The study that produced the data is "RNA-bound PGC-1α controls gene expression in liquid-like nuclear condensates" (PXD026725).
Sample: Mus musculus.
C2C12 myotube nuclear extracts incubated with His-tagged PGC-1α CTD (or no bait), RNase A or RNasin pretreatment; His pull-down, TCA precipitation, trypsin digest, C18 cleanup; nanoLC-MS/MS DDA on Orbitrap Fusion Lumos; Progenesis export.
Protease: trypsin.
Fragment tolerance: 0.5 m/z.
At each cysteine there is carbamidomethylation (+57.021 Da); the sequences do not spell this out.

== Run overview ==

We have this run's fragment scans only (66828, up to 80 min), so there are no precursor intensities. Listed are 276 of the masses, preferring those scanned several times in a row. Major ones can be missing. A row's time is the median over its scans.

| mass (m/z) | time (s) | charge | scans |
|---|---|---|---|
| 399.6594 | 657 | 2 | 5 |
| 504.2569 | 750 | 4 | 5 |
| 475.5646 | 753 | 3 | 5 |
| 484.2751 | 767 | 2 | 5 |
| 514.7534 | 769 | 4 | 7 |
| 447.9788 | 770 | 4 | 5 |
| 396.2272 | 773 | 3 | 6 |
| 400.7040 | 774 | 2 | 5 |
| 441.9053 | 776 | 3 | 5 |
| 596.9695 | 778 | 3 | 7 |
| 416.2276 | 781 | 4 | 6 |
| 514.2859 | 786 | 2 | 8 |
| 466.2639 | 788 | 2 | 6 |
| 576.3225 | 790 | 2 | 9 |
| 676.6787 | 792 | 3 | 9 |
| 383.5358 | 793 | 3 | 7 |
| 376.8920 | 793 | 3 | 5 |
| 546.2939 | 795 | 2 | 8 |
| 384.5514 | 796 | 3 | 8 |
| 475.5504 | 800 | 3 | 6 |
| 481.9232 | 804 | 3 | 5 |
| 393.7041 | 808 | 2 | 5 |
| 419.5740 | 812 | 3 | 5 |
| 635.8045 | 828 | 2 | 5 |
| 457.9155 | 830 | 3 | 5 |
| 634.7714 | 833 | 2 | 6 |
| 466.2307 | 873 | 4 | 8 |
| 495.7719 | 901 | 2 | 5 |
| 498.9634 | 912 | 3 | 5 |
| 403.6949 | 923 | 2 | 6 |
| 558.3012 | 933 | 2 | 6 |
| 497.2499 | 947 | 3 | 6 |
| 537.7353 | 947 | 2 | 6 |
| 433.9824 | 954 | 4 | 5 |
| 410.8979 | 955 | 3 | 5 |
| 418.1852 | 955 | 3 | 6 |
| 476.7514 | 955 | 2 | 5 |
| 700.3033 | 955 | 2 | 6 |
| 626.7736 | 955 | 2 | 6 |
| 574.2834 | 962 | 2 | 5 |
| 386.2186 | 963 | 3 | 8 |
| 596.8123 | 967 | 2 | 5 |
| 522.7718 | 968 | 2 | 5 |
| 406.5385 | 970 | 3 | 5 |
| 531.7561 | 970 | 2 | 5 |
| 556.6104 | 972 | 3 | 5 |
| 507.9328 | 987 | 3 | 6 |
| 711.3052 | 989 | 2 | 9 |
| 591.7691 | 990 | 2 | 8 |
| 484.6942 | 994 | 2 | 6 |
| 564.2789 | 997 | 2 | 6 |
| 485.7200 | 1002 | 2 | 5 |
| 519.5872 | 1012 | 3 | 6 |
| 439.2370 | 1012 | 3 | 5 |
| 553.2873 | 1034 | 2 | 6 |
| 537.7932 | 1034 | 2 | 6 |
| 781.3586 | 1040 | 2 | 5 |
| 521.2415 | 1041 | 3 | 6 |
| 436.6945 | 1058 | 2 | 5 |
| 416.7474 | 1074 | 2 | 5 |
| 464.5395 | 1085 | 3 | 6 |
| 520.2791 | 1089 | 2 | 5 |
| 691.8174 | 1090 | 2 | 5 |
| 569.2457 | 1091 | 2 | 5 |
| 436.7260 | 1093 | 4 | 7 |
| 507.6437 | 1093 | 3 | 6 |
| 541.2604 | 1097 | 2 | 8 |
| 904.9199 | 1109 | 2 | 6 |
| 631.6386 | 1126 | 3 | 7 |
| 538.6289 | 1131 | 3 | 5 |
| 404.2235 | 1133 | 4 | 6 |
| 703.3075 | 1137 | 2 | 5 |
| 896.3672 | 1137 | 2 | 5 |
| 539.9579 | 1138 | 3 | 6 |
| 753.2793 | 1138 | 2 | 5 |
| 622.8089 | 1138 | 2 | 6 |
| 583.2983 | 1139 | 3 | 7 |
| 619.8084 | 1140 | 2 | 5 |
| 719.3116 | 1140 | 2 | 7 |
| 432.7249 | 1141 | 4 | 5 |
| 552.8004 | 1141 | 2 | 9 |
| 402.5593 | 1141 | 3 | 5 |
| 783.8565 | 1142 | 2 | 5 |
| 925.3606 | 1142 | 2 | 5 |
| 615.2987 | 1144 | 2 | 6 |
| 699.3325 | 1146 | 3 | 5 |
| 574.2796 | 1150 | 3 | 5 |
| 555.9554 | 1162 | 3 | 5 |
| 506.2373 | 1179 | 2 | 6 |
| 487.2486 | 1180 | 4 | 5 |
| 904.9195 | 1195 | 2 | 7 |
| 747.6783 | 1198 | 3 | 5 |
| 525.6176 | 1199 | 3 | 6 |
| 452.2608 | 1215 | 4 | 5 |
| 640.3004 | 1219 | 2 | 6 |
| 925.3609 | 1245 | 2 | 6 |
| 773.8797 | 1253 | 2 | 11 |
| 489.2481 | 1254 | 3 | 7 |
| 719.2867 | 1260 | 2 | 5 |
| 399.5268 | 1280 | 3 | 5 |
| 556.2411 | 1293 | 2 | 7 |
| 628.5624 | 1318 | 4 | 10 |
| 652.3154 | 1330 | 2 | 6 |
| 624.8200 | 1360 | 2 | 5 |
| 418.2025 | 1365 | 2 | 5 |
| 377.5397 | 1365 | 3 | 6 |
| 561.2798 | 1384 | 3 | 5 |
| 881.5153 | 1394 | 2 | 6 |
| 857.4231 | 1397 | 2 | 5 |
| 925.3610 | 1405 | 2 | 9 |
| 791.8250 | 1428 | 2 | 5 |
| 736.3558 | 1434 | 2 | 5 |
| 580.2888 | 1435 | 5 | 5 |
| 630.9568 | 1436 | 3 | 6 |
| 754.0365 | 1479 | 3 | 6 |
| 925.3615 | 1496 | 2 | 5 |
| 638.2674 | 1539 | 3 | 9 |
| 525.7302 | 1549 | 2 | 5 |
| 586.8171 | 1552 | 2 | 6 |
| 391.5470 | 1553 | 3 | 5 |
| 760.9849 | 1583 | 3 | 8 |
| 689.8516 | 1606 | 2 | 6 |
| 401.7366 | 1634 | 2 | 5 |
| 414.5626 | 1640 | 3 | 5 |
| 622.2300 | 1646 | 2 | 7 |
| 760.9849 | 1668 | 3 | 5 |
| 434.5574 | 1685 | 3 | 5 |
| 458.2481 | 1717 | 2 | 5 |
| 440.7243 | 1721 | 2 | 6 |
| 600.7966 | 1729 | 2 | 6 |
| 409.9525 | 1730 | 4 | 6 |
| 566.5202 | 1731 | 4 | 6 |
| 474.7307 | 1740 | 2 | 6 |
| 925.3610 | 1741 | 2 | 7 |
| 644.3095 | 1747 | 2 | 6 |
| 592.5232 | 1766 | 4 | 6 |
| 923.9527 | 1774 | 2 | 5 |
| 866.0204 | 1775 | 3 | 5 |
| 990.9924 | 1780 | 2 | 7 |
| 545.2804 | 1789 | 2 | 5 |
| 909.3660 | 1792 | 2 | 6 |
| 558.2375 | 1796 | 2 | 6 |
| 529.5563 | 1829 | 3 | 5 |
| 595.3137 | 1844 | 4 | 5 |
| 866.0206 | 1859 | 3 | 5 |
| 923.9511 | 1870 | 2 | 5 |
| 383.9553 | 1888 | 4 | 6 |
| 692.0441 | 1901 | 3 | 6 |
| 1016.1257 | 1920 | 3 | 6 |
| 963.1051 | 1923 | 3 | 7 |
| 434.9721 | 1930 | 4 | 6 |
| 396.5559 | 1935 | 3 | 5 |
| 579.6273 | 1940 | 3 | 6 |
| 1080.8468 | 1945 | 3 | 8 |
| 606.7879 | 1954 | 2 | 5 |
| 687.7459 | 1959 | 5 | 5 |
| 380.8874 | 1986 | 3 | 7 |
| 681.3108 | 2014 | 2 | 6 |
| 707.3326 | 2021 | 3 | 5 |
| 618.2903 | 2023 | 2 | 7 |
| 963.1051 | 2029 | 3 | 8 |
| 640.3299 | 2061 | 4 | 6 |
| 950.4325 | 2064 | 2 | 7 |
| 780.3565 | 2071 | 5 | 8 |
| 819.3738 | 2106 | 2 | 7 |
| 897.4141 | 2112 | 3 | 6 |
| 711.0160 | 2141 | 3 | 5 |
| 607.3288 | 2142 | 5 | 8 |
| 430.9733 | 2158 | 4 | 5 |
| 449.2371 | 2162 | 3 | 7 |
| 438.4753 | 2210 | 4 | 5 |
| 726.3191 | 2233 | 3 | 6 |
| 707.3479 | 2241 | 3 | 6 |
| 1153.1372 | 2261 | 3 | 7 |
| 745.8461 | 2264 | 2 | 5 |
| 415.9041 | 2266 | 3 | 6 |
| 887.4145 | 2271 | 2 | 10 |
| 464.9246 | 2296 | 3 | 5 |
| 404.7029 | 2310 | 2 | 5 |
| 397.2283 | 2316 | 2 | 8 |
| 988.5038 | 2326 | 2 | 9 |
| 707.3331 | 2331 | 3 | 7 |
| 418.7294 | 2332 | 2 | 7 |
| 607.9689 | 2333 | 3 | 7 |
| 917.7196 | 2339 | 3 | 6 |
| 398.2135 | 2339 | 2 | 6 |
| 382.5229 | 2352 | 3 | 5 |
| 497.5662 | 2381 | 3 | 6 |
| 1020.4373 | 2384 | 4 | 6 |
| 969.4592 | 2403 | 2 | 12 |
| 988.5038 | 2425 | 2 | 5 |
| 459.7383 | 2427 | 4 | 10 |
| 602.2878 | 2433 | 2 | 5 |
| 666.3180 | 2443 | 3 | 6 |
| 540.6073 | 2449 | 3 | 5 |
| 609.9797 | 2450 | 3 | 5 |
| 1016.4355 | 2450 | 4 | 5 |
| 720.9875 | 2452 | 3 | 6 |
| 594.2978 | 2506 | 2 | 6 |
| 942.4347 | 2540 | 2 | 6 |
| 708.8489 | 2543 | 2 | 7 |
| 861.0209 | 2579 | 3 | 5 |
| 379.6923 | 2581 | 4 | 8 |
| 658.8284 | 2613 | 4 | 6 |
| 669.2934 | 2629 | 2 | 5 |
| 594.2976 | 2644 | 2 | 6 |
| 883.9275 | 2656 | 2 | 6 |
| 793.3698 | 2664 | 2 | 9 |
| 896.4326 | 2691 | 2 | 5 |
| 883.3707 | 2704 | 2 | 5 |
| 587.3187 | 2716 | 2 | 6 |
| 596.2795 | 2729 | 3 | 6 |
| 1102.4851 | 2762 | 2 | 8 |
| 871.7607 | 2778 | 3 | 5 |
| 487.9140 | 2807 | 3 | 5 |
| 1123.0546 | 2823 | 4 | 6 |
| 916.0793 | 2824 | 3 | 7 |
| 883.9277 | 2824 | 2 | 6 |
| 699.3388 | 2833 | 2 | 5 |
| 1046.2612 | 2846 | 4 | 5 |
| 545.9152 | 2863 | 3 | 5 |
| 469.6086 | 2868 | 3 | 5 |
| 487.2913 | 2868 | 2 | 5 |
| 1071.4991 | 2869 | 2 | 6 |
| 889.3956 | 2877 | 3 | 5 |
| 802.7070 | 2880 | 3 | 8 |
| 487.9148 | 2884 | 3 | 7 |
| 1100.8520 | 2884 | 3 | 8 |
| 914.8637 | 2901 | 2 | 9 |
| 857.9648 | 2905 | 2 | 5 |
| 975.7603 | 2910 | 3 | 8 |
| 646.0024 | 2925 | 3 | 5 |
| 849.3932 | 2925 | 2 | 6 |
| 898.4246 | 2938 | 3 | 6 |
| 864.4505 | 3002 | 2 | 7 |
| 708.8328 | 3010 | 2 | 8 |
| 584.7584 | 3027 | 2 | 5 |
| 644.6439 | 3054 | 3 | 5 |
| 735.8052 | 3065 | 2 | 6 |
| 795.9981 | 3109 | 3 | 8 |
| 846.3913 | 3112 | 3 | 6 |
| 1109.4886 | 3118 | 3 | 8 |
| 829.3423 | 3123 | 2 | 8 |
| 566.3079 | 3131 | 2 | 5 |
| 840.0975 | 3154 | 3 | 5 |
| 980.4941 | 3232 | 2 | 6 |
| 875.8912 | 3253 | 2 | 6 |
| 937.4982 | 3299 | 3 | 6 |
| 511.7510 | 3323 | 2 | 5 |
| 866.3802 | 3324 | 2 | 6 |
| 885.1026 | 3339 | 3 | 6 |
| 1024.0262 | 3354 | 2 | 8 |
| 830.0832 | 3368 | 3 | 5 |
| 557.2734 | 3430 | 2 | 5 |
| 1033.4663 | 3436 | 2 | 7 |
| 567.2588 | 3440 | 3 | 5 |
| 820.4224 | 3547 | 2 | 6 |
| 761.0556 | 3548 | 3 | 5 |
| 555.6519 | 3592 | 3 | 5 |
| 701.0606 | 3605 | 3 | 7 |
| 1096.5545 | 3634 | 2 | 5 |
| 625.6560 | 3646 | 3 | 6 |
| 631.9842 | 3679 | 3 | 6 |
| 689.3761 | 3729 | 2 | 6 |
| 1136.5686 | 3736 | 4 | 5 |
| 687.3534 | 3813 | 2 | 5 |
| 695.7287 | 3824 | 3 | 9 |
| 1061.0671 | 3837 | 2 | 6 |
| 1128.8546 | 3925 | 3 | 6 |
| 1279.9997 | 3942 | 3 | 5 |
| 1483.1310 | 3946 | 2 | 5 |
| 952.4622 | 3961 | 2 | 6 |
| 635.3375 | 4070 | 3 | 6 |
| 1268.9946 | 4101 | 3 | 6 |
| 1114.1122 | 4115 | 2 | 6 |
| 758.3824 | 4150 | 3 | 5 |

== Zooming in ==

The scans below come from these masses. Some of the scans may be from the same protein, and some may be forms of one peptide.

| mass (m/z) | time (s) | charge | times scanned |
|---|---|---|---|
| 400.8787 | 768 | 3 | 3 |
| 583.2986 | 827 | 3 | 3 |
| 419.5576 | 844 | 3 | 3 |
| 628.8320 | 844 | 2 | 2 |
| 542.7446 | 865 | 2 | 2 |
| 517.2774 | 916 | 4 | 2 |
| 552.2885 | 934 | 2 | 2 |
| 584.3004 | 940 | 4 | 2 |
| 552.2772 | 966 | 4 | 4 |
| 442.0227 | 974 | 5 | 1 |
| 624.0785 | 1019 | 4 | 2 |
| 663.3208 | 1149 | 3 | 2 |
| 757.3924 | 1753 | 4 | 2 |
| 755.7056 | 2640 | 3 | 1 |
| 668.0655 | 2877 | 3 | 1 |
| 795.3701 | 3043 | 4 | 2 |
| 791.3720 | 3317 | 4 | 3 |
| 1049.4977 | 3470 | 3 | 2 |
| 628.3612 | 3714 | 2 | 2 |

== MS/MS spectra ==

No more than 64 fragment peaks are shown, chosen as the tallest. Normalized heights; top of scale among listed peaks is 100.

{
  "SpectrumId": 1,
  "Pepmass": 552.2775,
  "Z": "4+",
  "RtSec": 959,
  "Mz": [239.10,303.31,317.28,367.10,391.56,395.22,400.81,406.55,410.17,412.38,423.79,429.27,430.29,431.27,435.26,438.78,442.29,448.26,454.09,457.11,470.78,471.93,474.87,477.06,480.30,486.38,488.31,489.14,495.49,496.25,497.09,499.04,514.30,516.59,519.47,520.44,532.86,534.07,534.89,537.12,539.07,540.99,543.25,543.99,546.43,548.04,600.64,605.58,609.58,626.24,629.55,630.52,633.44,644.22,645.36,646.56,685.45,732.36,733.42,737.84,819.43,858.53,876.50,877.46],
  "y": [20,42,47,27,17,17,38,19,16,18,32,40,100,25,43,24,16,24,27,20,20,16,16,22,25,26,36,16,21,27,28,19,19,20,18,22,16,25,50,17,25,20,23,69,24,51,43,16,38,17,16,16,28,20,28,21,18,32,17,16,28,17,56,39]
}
Peak labels:
ion	m/z
y4	430.29
y6 +SK	645.36
y8 +SS	819.43
y9 +G	876.50
y10^2 +I	495.49
b2 +HT	239.10
b4 +QE	496.25
b5^2 +H	317.28
b7^2 +VN	423.79
b8^2 +E	488.31
b10^2 +KN	609.58
y7 or b6	732.36
y14^2 or b13^2	737.84
prec-18^4	548.04
y4+i	431.27
y9+i	877.46
Ranking:
1. HTQEHVNEKNIGSSSKPGEK, probability 99%
From: Calpastatin (Cast, P51125)

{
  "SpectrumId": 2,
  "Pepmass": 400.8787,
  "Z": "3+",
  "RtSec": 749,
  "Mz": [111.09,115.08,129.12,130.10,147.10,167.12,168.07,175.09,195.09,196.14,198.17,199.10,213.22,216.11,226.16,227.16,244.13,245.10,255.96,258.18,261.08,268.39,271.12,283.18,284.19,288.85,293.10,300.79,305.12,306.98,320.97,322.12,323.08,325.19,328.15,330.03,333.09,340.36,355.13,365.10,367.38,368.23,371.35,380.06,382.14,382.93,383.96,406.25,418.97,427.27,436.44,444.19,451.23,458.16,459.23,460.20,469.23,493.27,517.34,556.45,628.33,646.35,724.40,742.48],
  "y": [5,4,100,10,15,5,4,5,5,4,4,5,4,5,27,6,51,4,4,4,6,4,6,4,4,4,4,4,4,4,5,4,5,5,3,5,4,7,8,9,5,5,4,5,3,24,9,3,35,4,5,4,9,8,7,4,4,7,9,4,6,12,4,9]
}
Peak labels:
ion	m/z
y1 +K	147.10
y2 +P	244.13
y5 +GSE	517.34
y6 +E	646.35
b2 +SK	216.11
b5 +GGP	427.27
y1-18	129.12
y2-18	226.16
y3-18	355.13
Ranking:
1. SKGGPKEGSEPK, probability 99%
From: Calpastatin (Cast, P51125)

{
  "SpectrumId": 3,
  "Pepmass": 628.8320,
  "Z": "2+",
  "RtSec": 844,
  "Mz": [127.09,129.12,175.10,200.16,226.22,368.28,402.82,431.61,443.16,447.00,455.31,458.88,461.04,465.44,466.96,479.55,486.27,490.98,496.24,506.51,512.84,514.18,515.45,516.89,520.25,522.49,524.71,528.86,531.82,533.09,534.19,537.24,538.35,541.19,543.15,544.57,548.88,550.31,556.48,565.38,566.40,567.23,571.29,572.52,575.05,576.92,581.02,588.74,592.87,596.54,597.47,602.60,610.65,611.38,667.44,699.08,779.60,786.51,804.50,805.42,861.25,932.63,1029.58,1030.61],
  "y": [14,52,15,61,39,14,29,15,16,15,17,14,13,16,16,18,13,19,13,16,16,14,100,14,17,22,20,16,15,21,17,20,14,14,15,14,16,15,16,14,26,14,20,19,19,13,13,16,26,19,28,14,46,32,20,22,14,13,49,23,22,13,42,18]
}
Peak labels:
ion	m/z
y6	566.40
y7 +T	667.44
y8 +H	804.50
y8^2	402.82
y9 +K	932.63
y9^2	466.96
y10 +P	1029.58
y10^2	515.45
y1-18	129.12
y8-18	786.51
a2	200.16
y8+i	805.42
y10+i	1030.61
Ranking:
1. NLPKHTSSTGSK, probability 98%
From: Calpastatin (Cast, P51125)

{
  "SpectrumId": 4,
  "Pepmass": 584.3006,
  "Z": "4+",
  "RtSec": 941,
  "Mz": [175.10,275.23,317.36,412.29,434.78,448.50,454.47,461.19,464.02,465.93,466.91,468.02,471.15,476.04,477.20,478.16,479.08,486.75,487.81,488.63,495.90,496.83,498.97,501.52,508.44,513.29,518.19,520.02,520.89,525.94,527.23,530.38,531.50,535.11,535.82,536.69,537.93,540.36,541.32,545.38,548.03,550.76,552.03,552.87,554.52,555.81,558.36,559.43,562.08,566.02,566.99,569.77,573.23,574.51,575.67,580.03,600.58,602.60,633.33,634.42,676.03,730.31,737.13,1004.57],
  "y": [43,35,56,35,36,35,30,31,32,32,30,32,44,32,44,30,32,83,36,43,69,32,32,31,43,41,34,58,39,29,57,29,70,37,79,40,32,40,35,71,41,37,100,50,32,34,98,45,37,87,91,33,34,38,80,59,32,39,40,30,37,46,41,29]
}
Against scan 1, this peptide measures about 128.09 Da heavier. Shared peaks include that scan's b5^2. Shifted by that mass: that scan's y4 to 558.36 (y5 here), y9 to 1004.57 (y10 here).
Peak labels:
ion	m/z
y2 +KK	275.23
y4 +GE	461.19
y5 +P	558.36
y10	1004.57
b5	633.33
b5^2	317.36
prec-18^4	580.03
Ranking:
1. HTQEHVNEKNIGSSSKPGEKK, probability 99%
From: Calpastatin (Cast, P51125)

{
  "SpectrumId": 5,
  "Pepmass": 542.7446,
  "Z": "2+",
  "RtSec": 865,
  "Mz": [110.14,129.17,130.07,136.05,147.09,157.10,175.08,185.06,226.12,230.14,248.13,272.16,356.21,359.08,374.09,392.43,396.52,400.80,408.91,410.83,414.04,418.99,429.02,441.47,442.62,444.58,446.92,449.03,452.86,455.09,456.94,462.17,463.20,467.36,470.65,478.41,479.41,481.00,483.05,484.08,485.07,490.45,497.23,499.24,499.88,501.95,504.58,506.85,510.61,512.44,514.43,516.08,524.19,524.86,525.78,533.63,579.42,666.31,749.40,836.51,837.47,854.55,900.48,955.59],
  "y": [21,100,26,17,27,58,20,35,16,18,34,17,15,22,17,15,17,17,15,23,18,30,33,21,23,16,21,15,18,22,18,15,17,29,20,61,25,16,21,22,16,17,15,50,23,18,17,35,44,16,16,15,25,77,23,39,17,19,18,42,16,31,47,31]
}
Peak labels:
ion	m/z
y1 +K	147.09
y2 +T	248.13
y4 +TE	478.41
y5 +T	579.42
y6 +S	666.31
y8 +SM(+15.99)	900.48
y9^2 +P	499.24
b2 +SP	185.06
b3 +S	272.16
b4 +M(+15.99)	418.99
y1-18	129.17
y2-18	230.14
y3-18	359.08
a2	157.10
prec-18^2	533.63
y4+i	479.41
Ranking:
1. SPSM(+15.99)STTETK, probability 99%
From: Calpastatin (Cast, P51125)

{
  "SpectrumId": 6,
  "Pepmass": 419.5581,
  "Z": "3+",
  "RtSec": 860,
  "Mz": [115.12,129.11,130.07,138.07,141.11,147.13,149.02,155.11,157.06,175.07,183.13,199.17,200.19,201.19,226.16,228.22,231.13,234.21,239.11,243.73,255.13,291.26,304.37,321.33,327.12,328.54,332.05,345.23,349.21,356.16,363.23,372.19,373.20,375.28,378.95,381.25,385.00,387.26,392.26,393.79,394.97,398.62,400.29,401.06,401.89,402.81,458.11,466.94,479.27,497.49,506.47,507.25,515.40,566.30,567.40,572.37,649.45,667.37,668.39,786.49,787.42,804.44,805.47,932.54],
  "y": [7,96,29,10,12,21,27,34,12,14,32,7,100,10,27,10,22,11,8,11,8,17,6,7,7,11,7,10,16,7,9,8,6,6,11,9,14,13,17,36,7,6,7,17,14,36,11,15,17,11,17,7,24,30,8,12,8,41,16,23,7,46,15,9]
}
The same neutral mass as scan 3, in a different charge state and at about the same time. Recurring here: scan 3's y6, y7, y8, y8^2, y9, y9^2 and y10^2.
Peak labels:
ion	m/z
y1 +K	147.13
y2 +S	234.21
y3 +G	291.26
y4 +T	392.26
y5 +S	479.27
y6 +S	566.30
y7 +T	667.37
y8 +H	804.44
y8^2	402.81
y9 +K	932.54
y9^2	466.94
y10^2 +P	515.40
b2 +NL	228.22
y1-18	129.11
y4-17	375.28
y7-18	649.45
y8-18^2	393.79
y10-18^2	506.47
a2	200.19
y6+i	567.40
y7+i	668.39
y8+i	805.47
Ranking:
1. NLPKHTSSTGSK, probability 99%
From: Calpastatin (Cast, P51125)

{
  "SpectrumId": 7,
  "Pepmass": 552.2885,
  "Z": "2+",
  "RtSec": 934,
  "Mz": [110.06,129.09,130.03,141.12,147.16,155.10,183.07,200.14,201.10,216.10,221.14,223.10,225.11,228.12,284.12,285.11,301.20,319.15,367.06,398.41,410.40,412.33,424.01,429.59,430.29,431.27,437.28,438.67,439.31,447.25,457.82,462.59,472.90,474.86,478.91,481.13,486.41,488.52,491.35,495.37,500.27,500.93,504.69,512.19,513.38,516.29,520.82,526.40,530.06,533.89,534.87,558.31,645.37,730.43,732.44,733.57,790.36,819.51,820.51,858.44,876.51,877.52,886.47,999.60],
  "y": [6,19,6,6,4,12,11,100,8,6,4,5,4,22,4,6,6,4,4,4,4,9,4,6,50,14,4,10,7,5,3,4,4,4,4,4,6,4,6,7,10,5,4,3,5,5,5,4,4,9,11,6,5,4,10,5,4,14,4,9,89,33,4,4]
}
Compared with scan 1, this peptide measures about 1102.52 Da lighter. Recurring here: scan 1's y4, y6, y8 and y9.
Peak labels:
ion	m/z
y1 +K	147.16
y4 +PGE	430.29
y5 +K	558.31
y6 +S	645.37
y7 +S	732.44
y8 +S	819.51
y9 +G	876.51
y9^2	438.67
b2 +NI	228.12
b3 +G	285.11
y1-18	129.09
y4-18	412.33
y9-18	858.44
a2	200.14
y4+i	431.27
y7+i	733.57
y8+i	820.51
y9+i	877.52
Ranking:
1. NIGSSSKPGEK, probability 99%
From: Calpastatin (Cast, P51125)

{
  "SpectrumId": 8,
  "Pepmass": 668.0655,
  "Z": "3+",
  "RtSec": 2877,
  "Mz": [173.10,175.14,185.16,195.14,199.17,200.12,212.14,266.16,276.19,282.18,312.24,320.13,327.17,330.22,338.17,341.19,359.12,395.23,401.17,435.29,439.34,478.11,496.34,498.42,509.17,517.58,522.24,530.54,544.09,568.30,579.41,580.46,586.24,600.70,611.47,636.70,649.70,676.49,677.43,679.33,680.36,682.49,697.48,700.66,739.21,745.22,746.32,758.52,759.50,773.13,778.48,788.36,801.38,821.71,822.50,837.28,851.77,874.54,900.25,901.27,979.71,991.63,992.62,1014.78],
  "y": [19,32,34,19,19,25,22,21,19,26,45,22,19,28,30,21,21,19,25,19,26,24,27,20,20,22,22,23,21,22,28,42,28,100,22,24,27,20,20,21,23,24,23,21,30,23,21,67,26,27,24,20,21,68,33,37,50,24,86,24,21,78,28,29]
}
Peak labels:
ion	m/z
y9	991.63
y14^2	801.38
y15^2 +A	837.28
b3 +DTL	330.22
b4 +A	401.17
b2-18	199.17
b3-18	312.24
y9+i	992.62
Ranking:
1. DTLALLQKQPPQRPVAKV, probability 45%
From: Coiled-coil domain-containing protein 86 (Ccdc86, Q9JJ89), if the peptide is right

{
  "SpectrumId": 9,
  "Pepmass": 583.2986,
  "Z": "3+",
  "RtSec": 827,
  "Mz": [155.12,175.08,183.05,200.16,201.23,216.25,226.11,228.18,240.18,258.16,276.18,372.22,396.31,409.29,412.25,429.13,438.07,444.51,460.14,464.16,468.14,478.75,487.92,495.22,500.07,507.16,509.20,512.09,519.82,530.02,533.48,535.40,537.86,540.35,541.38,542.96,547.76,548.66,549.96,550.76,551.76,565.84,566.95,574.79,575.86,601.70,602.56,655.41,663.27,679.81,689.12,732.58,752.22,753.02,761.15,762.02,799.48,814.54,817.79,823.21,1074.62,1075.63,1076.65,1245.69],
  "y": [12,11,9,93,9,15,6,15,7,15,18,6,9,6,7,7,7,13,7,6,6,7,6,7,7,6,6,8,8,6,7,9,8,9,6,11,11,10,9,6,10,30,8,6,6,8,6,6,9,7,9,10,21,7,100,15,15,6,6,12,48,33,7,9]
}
Against scan 7, the neutral mass is about 644.31 Da heavier. Shared peaks include scan 7's b2. Moved by the same mass, divided by the ion's charge: that scan's y4 to 1074.62 (y10 here), y9^2 to 761.15 (y15^2 here).
Peak labels:
ion	m/z
y2 +EK	276.18
y5 +GSD	535.40
y6 +K	663.27
y7^2 +K	396.31
y10 +PGE	1074.62
y10^2	537.86
y11^2 +K	601.70
y13^2 +SS	689.12
y14^2 +S	732.58
y15^2 +G	761.15
y16^2 +I	817.79
b2 +NI	228.18
b4 +GS	372.22
y2-18	258.16
y4-18	460.14
a2	200.16
y10+i	1075.63
Ranking:
1. NIGSSSKPGEKKGSDEK, probability 99%
From: Calpastatin (Cast, P51125)

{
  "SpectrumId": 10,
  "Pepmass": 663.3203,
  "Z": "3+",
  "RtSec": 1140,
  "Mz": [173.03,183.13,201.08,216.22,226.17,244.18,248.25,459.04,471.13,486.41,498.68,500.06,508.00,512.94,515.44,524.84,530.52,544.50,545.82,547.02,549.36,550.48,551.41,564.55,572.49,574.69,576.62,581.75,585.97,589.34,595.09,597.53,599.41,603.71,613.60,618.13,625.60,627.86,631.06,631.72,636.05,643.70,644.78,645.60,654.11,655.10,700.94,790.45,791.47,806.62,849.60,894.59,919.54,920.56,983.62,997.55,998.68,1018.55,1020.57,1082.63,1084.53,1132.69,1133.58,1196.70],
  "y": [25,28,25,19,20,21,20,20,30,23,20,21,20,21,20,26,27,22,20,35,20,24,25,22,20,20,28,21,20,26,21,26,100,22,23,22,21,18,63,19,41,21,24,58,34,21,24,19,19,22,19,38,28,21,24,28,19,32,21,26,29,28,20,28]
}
Peak labels:
ion	m/z
y2 +TK	248.25
y9	997.55
y10 +S	1084.53
y13^2 +TSK	700.94
y18^2	894.59
b2 +VT	201.08
b2-18	183.13
a3	244.18
b17^2 or y16-18^2	806.62
y9+i	998.68
Ranking:
1. VTASSAATSKSPSM(+15.99)STTETK, probability 90%
From: Calpastatin (Cast, P51125)

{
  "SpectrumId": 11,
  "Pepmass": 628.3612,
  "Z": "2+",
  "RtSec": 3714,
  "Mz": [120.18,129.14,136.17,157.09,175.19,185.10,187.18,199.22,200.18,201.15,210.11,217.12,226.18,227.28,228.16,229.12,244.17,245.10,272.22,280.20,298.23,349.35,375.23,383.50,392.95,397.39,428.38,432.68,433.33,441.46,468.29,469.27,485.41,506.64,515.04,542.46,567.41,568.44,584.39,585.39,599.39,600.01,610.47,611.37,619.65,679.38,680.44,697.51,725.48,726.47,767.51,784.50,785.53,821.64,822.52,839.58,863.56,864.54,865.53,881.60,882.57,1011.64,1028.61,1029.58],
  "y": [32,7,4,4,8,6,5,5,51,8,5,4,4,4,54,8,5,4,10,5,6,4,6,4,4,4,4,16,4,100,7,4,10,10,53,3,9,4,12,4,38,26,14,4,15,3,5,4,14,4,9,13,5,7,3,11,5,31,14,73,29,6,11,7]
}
Peak labels: no assignments
Ranking: none found

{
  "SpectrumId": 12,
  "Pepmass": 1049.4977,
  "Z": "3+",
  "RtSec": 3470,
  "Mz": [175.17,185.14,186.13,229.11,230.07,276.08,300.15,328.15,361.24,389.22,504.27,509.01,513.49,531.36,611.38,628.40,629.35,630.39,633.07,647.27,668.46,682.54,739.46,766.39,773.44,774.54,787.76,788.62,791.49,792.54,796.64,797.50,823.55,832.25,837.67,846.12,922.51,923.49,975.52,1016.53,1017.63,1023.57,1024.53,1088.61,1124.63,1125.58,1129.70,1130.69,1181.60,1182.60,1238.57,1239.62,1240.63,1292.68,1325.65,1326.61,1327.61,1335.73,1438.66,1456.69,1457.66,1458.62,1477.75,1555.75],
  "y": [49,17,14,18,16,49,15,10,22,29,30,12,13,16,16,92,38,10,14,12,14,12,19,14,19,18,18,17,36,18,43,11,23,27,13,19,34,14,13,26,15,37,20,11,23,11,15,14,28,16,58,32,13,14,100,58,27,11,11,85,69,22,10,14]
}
Peak labels:
ion	m/z
y1 +R	175.17
y3 +AD	361.24
y5 +GI	531.36
y6 +P	628.40
y7 +Y	791.49
y8 +M	922.51
y9 +T	1023.57
y10 +T	1124.63
y11 +G	1181.60
y12 +G	1238.57
y13 +S	1325.65
y14 +M	1456.69
y15 +V	1555.75
b2 +CD	276.08
b3 +I	389.22
b4 +D	504.27
b6 +IR	773.44
b8 +KD	1016.53
b8^2	509.01
b9 +L	1129.70
b10 +Y	1292.68
b11^2 +A	682.54
b12 +N	1477.75
b12^2	739.46
b13^2 +N	796.64
b14^2 +V	846.12
y6-17	611.38
y14-18	1438.66
a11	1335.73
y6+i	629.35
y7+i	792.54
y8+i	923.49
b8+i	1017.63
y9+i	1024.53
y10+i	1125.58
y11+i	1182.60
y12+i	1239.62
y13+i	1326.61
y14+i	1457.66
Ranking:
1. CDIDIRKDLYANNVMSGGTTMYPGIADR, probability 99%
From: Actin, alpha skeletal muscle (Acta1, P68134)

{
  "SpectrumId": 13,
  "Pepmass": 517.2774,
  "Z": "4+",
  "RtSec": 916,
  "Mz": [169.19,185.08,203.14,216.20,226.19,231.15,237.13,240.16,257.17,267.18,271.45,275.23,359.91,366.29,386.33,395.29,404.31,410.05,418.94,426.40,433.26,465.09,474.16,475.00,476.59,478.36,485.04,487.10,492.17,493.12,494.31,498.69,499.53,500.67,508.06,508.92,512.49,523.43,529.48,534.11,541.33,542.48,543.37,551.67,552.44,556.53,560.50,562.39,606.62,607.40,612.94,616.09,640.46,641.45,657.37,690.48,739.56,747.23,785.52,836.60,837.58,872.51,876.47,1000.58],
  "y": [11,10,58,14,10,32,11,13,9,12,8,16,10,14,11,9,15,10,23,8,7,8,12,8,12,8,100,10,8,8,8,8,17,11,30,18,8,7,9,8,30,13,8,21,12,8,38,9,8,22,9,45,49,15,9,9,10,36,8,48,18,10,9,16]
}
Peak labels:
ion	m/z
y2 +KK	275.23
y3 +E	404.31
y4 +H	541.33
y4^2	271.45
y5 +V	640.46
y6 +V	739.56
y7 +P	836.60
y7^2	418.94
y13^2	747.23
b2 +TE	231.15
b11^2	616.09
b13^3 +PV	476.59
y3-18	386.33
y4-18	523.43
b9-18^2	478.36
a2	203.14
y4+i	542.48
y5+i	641.45
y7+i	837.58
Ranking:
1. TESKKPQSSEQPVVHEKK, probability 99%
From: Calpastatin (Cast, P51125)

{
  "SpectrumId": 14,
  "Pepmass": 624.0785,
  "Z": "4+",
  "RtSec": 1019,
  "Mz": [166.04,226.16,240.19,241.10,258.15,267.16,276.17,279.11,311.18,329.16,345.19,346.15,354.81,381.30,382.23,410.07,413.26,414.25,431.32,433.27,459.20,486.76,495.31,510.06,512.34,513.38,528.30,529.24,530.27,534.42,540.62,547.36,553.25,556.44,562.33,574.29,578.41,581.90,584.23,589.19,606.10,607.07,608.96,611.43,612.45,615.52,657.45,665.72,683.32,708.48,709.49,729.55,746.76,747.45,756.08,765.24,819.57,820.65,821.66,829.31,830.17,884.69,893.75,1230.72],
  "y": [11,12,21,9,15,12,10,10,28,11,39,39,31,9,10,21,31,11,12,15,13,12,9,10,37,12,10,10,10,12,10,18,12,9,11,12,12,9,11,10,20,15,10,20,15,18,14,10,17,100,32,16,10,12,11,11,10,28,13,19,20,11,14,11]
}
Peak labels:
ion	m/z
y2 +EK	276.17
y3 +H	413.26
y4 +V	512.34
y5 +V	611.43
y6 +P	708.48
y6^2	354.81
b2 +EQ	258.15
b3 +A	329.16
b5 +VK	556.44
b6 +T	657.45
b14^2	765.24
b16^2 +EQ	893.75
y4-17	495.31
b2-18	240.19
b3-18	311.18
b14-18^2	756.08
b15-18^2	820.65
b16-18^2	884.69
y3+i	414.25
y4+i	513.38
y6+i	709.49
Ranking:
1. EQAVKTESKKPQSSEQPVVHEK, probability 99%
From: Calpastatin (Cast, P51125)

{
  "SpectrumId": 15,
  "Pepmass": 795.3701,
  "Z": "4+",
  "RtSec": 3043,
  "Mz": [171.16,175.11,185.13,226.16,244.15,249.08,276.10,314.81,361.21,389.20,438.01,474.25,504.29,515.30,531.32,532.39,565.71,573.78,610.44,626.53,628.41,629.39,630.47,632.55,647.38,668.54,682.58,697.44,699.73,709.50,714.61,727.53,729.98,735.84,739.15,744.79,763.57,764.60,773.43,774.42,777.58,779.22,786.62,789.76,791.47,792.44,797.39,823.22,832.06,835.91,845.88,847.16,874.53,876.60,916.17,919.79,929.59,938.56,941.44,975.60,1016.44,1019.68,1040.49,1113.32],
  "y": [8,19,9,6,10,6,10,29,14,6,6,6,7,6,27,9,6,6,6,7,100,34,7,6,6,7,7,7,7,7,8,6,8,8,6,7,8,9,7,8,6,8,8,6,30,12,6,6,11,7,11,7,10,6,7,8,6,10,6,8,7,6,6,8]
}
Against scan 12, this peptide measures about 31.98 Da heavier. Shared peaks include that scan's b3, b4, b14^2, y1, y3, y5, y6 and y7.
Peak labels:
ion	m/z
y1 +R	175.11
y3 +AD	361.21
y4 +I	474.25
y5 +G	531.32
y6 +P	628.41
y6^2	314.81
y7 +Y	791.47
y8 +M(+15.99)	938.56
y14^2	744.79
b2 +CD	276.10
b3 +I	389.20
b4 +D	504.29
b14^2	845.88
b15^2 +M(+15.99)	919.79
y6-18	610.44
y7-17	774.42
y14-18^2	735.84
y5+i	532.39
y6+i	629.39
y7+i	792.44
Ranking:
1. CDIDIRKDLYANNVM(+15.99)SGGTTM(+15.99)YPGIADR, probability 99%
From: Actin, alpha skeletal muscle (Acta1, P68134)

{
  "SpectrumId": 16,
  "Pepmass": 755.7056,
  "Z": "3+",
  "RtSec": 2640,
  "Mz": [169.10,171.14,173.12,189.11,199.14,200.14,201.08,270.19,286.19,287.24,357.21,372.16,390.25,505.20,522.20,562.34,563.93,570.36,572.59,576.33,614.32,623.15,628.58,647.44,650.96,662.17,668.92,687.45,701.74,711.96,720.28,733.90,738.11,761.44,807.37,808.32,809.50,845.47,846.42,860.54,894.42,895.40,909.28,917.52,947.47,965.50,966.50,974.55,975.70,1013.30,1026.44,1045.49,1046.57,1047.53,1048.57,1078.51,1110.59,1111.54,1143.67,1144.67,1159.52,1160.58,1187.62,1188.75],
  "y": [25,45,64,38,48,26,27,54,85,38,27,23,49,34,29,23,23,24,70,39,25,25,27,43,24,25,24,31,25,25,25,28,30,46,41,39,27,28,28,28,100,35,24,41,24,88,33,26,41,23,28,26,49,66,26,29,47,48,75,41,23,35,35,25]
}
Peak labels:
ion	m/z
y4	390.25
y5 +D	505.20
y6 +A	576.33
y7 +A	647.44
y8 +C	807.37
y9 +S	894.42
y10 +A	965.50
y11 +L	1078.51
b2 +ST	189.11
b9	974.55
b11 +VN	1187.62
b12^2 +L	650.96
b16^2	845.47
y4-18	372.16
y10-18	947.47
b2-18	171.14
b3-18	270.19
b4-18	357.21
y9+i	895.40
y10+i	966.50
b11+i	1188.75
Ranking:
1. STVSLDQKDVNLASCAADGSVK, probability 99%
From: U4/U6 small nuclear ribonucleoprotein Prp4 (Prpf4, Q9DAW6)

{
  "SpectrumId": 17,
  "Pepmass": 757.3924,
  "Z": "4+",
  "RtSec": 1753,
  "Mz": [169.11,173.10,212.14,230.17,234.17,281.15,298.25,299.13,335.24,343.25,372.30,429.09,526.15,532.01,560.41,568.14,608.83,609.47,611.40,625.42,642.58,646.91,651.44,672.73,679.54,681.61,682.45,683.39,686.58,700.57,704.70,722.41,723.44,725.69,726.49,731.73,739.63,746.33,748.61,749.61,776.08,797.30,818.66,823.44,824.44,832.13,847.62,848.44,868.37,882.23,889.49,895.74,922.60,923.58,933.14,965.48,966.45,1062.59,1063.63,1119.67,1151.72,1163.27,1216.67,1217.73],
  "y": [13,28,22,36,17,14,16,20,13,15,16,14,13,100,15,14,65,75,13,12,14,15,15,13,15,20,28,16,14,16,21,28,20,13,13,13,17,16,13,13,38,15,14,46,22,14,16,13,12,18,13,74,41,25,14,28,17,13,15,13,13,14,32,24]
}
Peak labels:
ion	m/z
y2 +SK	234.17
y3 +T	335.24
y7	651.44
y8 +A	722.41
y9 +T	823.44
y10 +V	922.60
y12 +TK	1151.72
y24^2	1163.27
y24^3	776.08
y28^3	895.74
b3 +AAS	230.17
b4 +L	343.25
b3-18	212.14
a5	372.30
y9+i	824.44
y10+i	923.58
Ranking:
1. AASLGSSQPSRPHVGEAATATKVTASSAATSK, probability 99%
From: Calpastatin (Cast, P51125)

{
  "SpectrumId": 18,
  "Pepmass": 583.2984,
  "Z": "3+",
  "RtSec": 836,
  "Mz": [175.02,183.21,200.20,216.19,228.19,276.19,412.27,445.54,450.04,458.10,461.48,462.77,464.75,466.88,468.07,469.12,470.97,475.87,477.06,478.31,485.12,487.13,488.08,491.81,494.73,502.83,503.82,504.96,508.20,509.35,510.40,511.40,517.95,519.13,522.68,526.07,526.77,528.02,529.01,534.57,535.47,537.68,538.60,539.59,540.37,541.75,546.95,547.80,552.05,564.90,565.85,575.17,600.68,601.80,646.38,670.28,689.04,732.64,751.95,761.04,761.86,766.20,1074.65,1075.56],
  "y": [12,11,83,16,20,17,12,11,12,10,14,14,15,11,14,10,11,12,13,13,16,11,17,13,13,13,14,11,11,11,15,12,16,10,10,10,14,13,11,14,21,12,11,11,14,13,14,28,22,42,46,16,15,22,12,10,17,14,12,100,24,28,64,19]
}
Same precursor as scan 9 and at about the same time. The peaks in common include that scan's b2, y2, y5, y10, y11^2, y13^2, y14^2 and y15^2.
Peak labels:
ion	m/z
y2 +EK	276.19
y4 +SD	478.31
y5 +G	535.47
y10	1074.65
y11^2 +K	601.80
y13^2 +SS	689.04
y14^2 +S	732.64
y15^2 +G	761.04
b2 +NI	228.19
a2	200.20
y6-17 or a7	646.38
y10+i	1075.56
Ranking:
1. NIGSSSKPGEKKGSDEK, probability 99%
From: Calpastatin (Cast, P51125)

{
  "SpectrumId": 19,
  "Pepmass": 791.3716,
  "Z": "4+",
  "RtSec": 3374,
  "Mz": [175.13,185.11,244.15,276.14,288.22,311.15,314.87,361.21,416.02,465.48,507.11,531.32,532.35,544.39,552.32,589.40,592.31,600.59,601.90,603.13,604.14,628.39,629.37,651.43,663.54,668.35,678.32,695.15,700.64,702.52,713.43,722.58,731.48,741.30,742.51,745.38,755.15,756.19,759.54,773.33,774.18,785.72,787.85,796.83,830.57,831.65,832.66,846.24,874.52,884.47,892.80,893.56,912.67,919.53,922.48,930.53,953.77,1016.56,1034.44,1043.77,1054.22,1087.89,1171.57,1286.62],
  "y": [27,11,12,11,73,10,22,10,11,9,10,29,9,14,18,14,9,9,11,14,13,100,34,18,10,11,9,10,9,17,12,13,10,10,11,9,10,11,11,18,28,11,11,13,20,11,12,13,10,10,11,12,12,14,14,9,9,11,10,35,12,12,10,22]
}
Compared with scan 15, the neutral mass is about 15.99 Da lighter. Shared peaks include scan 15's b2, b14^2, b15^2, y1, y3, y5, y6 and y6^2. Moved by the same mass: that scan's y8 to 922.48.
Peak labels:
ion	m/z
y1 +R	175.13
y3 +AD	361.21
y5 +GI	531.32
y6 +P	628.39
y6^2	314.87
y8 +MY	922.48
y13^2	663.54
b2 +CD	276.14
b8	1016.56
b14^2	846.24
b15^2 +M(+15.99)	919.53
b7-17	884.47
a6	745.38
b6 or y7-18	773.33
y5+i	532.35
y6+i	629.37
Ranking:
1. CDIDIRKDLYANNVM(+15.99)SGGTTMYPGIADR, probability 85%
From: Actin, alpha skeletal muscle (Acta1, P68134)

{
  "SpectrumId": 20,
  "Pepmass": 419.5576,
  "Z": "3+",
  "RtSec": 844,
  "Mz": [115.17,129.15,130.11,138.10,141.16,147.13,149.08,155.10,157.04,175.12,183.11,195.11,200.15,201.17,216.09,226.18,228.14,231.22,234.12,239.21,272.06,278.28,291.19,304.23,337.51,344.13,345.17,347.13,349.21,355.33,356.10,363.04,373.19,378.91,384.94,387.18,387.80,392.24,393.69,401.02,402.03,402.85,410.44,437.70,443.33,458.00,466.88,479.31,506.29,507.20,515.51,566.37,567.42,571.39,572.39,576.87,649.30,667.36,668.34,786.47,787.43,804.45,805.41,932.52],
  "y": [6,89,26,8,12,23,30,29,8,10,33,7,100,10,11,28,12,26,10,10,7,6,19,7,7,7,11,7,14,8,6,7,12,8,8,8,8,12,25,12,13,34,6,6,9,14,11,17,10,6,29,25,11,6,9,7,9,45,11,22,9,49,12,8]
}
The same precursor as scan 6 and at about the same time. Recurring here: scan 6's y5, y6, y7, y8, y8^2, y9, y9^2 and y10^2.
Peak labels:
ion	m/z
y1 +K	147.13
y2 +S	234.12
y3 +G	291.19
y4 +T	392.24
y5 +S	479.31
y6 +S	566.37
y7 +T	667.36
y8 +H	804.45
y8^2	402.85
y9 +K	932.52
y9^2	466.88
y10^2 +P	515.51
y10^3	344.13
b2 +NL	228.14
y1-18	129.15
y7-18	649.30
a2	200.15
y6+i	567.42
y7+i	668.34
y8+i	805.41
Ranking:
1. NLPKHTSSTGSK, probability 99%
From: Calpastatin (Cast, P51125)

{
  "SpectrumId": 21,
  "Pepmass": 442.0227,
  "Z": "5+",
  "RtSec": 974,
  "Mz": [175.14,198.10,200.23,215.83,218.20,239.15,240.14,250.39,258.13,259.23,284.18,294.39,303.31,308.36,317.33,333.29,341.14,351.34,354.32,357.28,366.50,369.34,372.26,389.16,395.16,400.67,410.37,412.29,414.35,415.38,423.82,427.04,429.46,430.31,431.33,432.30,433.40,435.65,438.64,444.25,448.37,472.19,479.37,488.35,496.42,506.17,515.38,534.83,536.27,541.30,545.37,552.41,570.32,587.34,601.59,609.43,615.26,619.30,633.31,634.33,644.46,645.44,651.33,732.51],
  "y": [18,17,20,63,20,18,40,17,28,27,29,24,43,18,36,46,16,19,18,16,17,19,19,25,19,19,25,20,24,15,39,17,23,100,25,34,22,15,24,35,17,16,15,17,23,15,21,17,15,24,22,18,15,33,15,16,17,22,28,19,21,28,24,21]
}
Same neutral mass as scan 1, at another charge and at about the same time. Recurring here: that scan's b2, b5^2, b7^2, b8^2, b10^2, y4 and y6.
Peak labels:
ion	m/z
y3 +GEK	333.29
y4 +P	430.31
y4^2	215.83
y6 +SK	645.44
b2 +HT	239.15
b5 +QEH	633.31
b5^2	317.33
b7^2 +VN	423.82
b8^2 +E	488.35
b10^2 +KN	609.43
b11^3 +I	444.25
y4-18	412.29
y11^2 or b9^2	552.41
y7 or b6	732.51
y4+i	431.33
Ranking:
1. HTQEHVNEKNIGSSSKPGEK, probability 99%
From: Calpastatin (Cast, P51125)

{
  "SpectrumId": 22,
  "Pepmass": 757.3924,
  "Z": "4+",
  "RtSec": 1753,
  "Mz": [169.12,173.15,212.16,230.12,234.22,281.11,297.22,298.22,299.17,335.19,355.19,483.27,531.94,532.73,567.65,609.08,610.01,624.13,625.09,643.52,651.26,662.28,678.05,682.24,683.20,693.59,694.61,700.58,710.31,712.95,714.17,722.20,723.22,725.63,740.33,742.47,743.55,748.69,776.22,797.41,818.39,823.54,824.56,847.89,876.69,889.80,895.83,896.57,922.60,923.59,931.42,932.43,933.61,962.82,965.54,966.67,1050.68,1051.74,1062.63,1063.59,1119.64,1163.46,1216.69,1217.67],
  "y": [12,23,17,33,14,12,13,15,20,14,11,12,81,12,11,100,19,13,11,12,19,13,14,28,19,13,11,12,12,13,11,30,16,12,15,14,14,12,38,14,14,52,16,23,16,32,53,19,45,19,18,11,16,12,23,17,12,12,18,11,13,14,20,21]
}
Same precursor as scan 17 and at about the same time. Shared peaks include scan 17's y3, y7, y8, y9, y10, y24^2, y24^3 and y28^3.
Peak labels:
ion	m/z
y2 +SK	234.22
y3 +T	335.19
y7	651.26
y8 +A	722.20
y9 +T	823.54
y10 +V	922.60
y11 +K	1050.68
y24^2	1163.46
y24^3	776.22
y28^3	895.83
b3 +AAS	230.12
b3-18	212.16
y8+i	723.22
y9+i	824.56
y10+i	923.59
Ranking:
1. AASLGSSQPSRPHVGEAATATKVTASSAATSK, probability 99%
From: Calpastatin (Cast, P51125)

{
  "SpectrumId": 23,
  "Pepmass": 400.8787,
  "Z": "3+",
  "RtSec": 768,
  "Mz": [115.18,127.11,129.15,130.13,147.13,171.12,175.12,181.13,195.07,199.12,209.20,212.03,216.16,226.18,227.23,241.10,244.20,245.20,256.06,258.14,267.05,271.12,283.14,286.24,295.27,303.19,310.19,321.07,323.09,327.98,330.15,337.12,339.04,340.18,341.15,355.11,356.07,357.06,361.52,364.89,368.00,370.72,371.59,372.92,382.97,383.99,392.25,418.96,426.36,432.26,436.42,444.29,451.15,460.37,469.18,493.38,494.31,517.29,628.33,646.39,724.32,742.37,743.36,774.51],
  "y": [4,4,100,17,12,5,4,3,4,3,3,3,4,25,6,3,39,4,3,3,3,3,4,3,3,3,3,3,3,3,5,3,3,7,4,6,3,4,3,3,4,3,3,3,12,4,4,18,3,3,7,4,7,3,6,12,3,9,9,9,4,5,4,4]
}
The same precursor as scan 2 and at about the same time. Recurring here: scan 2's b2, y1, y2, y5 and y6.
Peak labels:
ion	m/z
y1 +K	147.13
y2 +P	244.20
y5 +GSE	517.29
y6 +E	646.39
y7 +K	774.51
y10^2 +GGP	493.38
b2 +SK	216.16
b4 +GG	330.15
y1-18	129.15
y2-18	226.18
y6-18	628.33
b2-17	199.12
Ranking:
1. SKGGPKEGSEPK, probability 99%
From: Calpastatin (Cast, P51125)

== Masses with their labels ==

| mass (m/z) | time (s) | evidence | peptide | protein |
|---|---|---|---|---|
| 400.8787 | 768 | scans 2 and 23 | SKGGPKEGSEPK | Cast |
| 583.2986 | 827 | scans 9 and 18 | NIGSSSKPGEKKGSDEK | Cast |
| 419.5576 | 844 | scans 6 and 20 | NLPKHTSSTGSK | Cast |
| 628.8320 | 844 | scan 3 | NLPKHTSSTGSK | Cast |
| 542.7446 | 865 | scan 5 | SPSM(+15.99)STTETK | Cast |
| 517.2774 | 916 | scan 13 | TESKKPQSSEQPVVHEKK | Cast |
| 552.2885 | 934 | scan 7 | NIGSSSKPGEK | Cast |
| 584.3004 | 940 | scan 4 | HTQEHVNEKNIGSSSKPGEKK | Cast |
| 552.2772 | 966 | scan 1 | HTQEHVNEKNIGSSSKPGEK | Cast |
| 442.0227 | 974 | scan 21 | HTQEHVNEKNIGSSSKPGEK | Cast |
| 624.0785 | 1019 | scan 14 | EQAVKTESKKPQSSEQPVVHEK | Cast |
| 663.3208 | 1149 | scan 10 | VTASSAATSKSPSM(+15.99)STTETK | Cast |
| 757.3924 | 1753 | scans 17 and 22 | AASLGSSQPSRPHVGEAATATKVTASSAATSK | Cast |
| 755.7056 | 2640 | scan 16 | STVSLDQKDVNLASCAADGSVK | Prpf4 |
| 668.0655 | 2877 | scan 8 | DTLALLQKQPPQRPVAKV (only a guess) | Ccdc86, if the peptide is right |
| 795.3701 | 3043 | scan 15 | CDIDIRKDLYANNVM(+15.99)SGGTTM(+15.99)YPGIADR | Acta1 |
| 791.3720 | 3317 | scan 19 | CDIDIRKDLYANNVM(+15.99)SGGTTMYPGIADR | Acta1 |
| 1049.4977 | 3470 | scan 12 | CDIDIRKDLYANNVMSGGTTMYPGIADR | Acta1 |
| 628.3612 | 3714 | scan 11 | no label | - |

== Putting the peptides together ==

- Scans 1, 2, 3, 4, 5, 6, 7, 9, 10, 13, 14, 17, 18, 20, 21, 22 and 23: 11 peptides of Calpastatin (Cast, P51125). These scans cover residues 22-47, 49-90 and 108-154 of its 788 residues.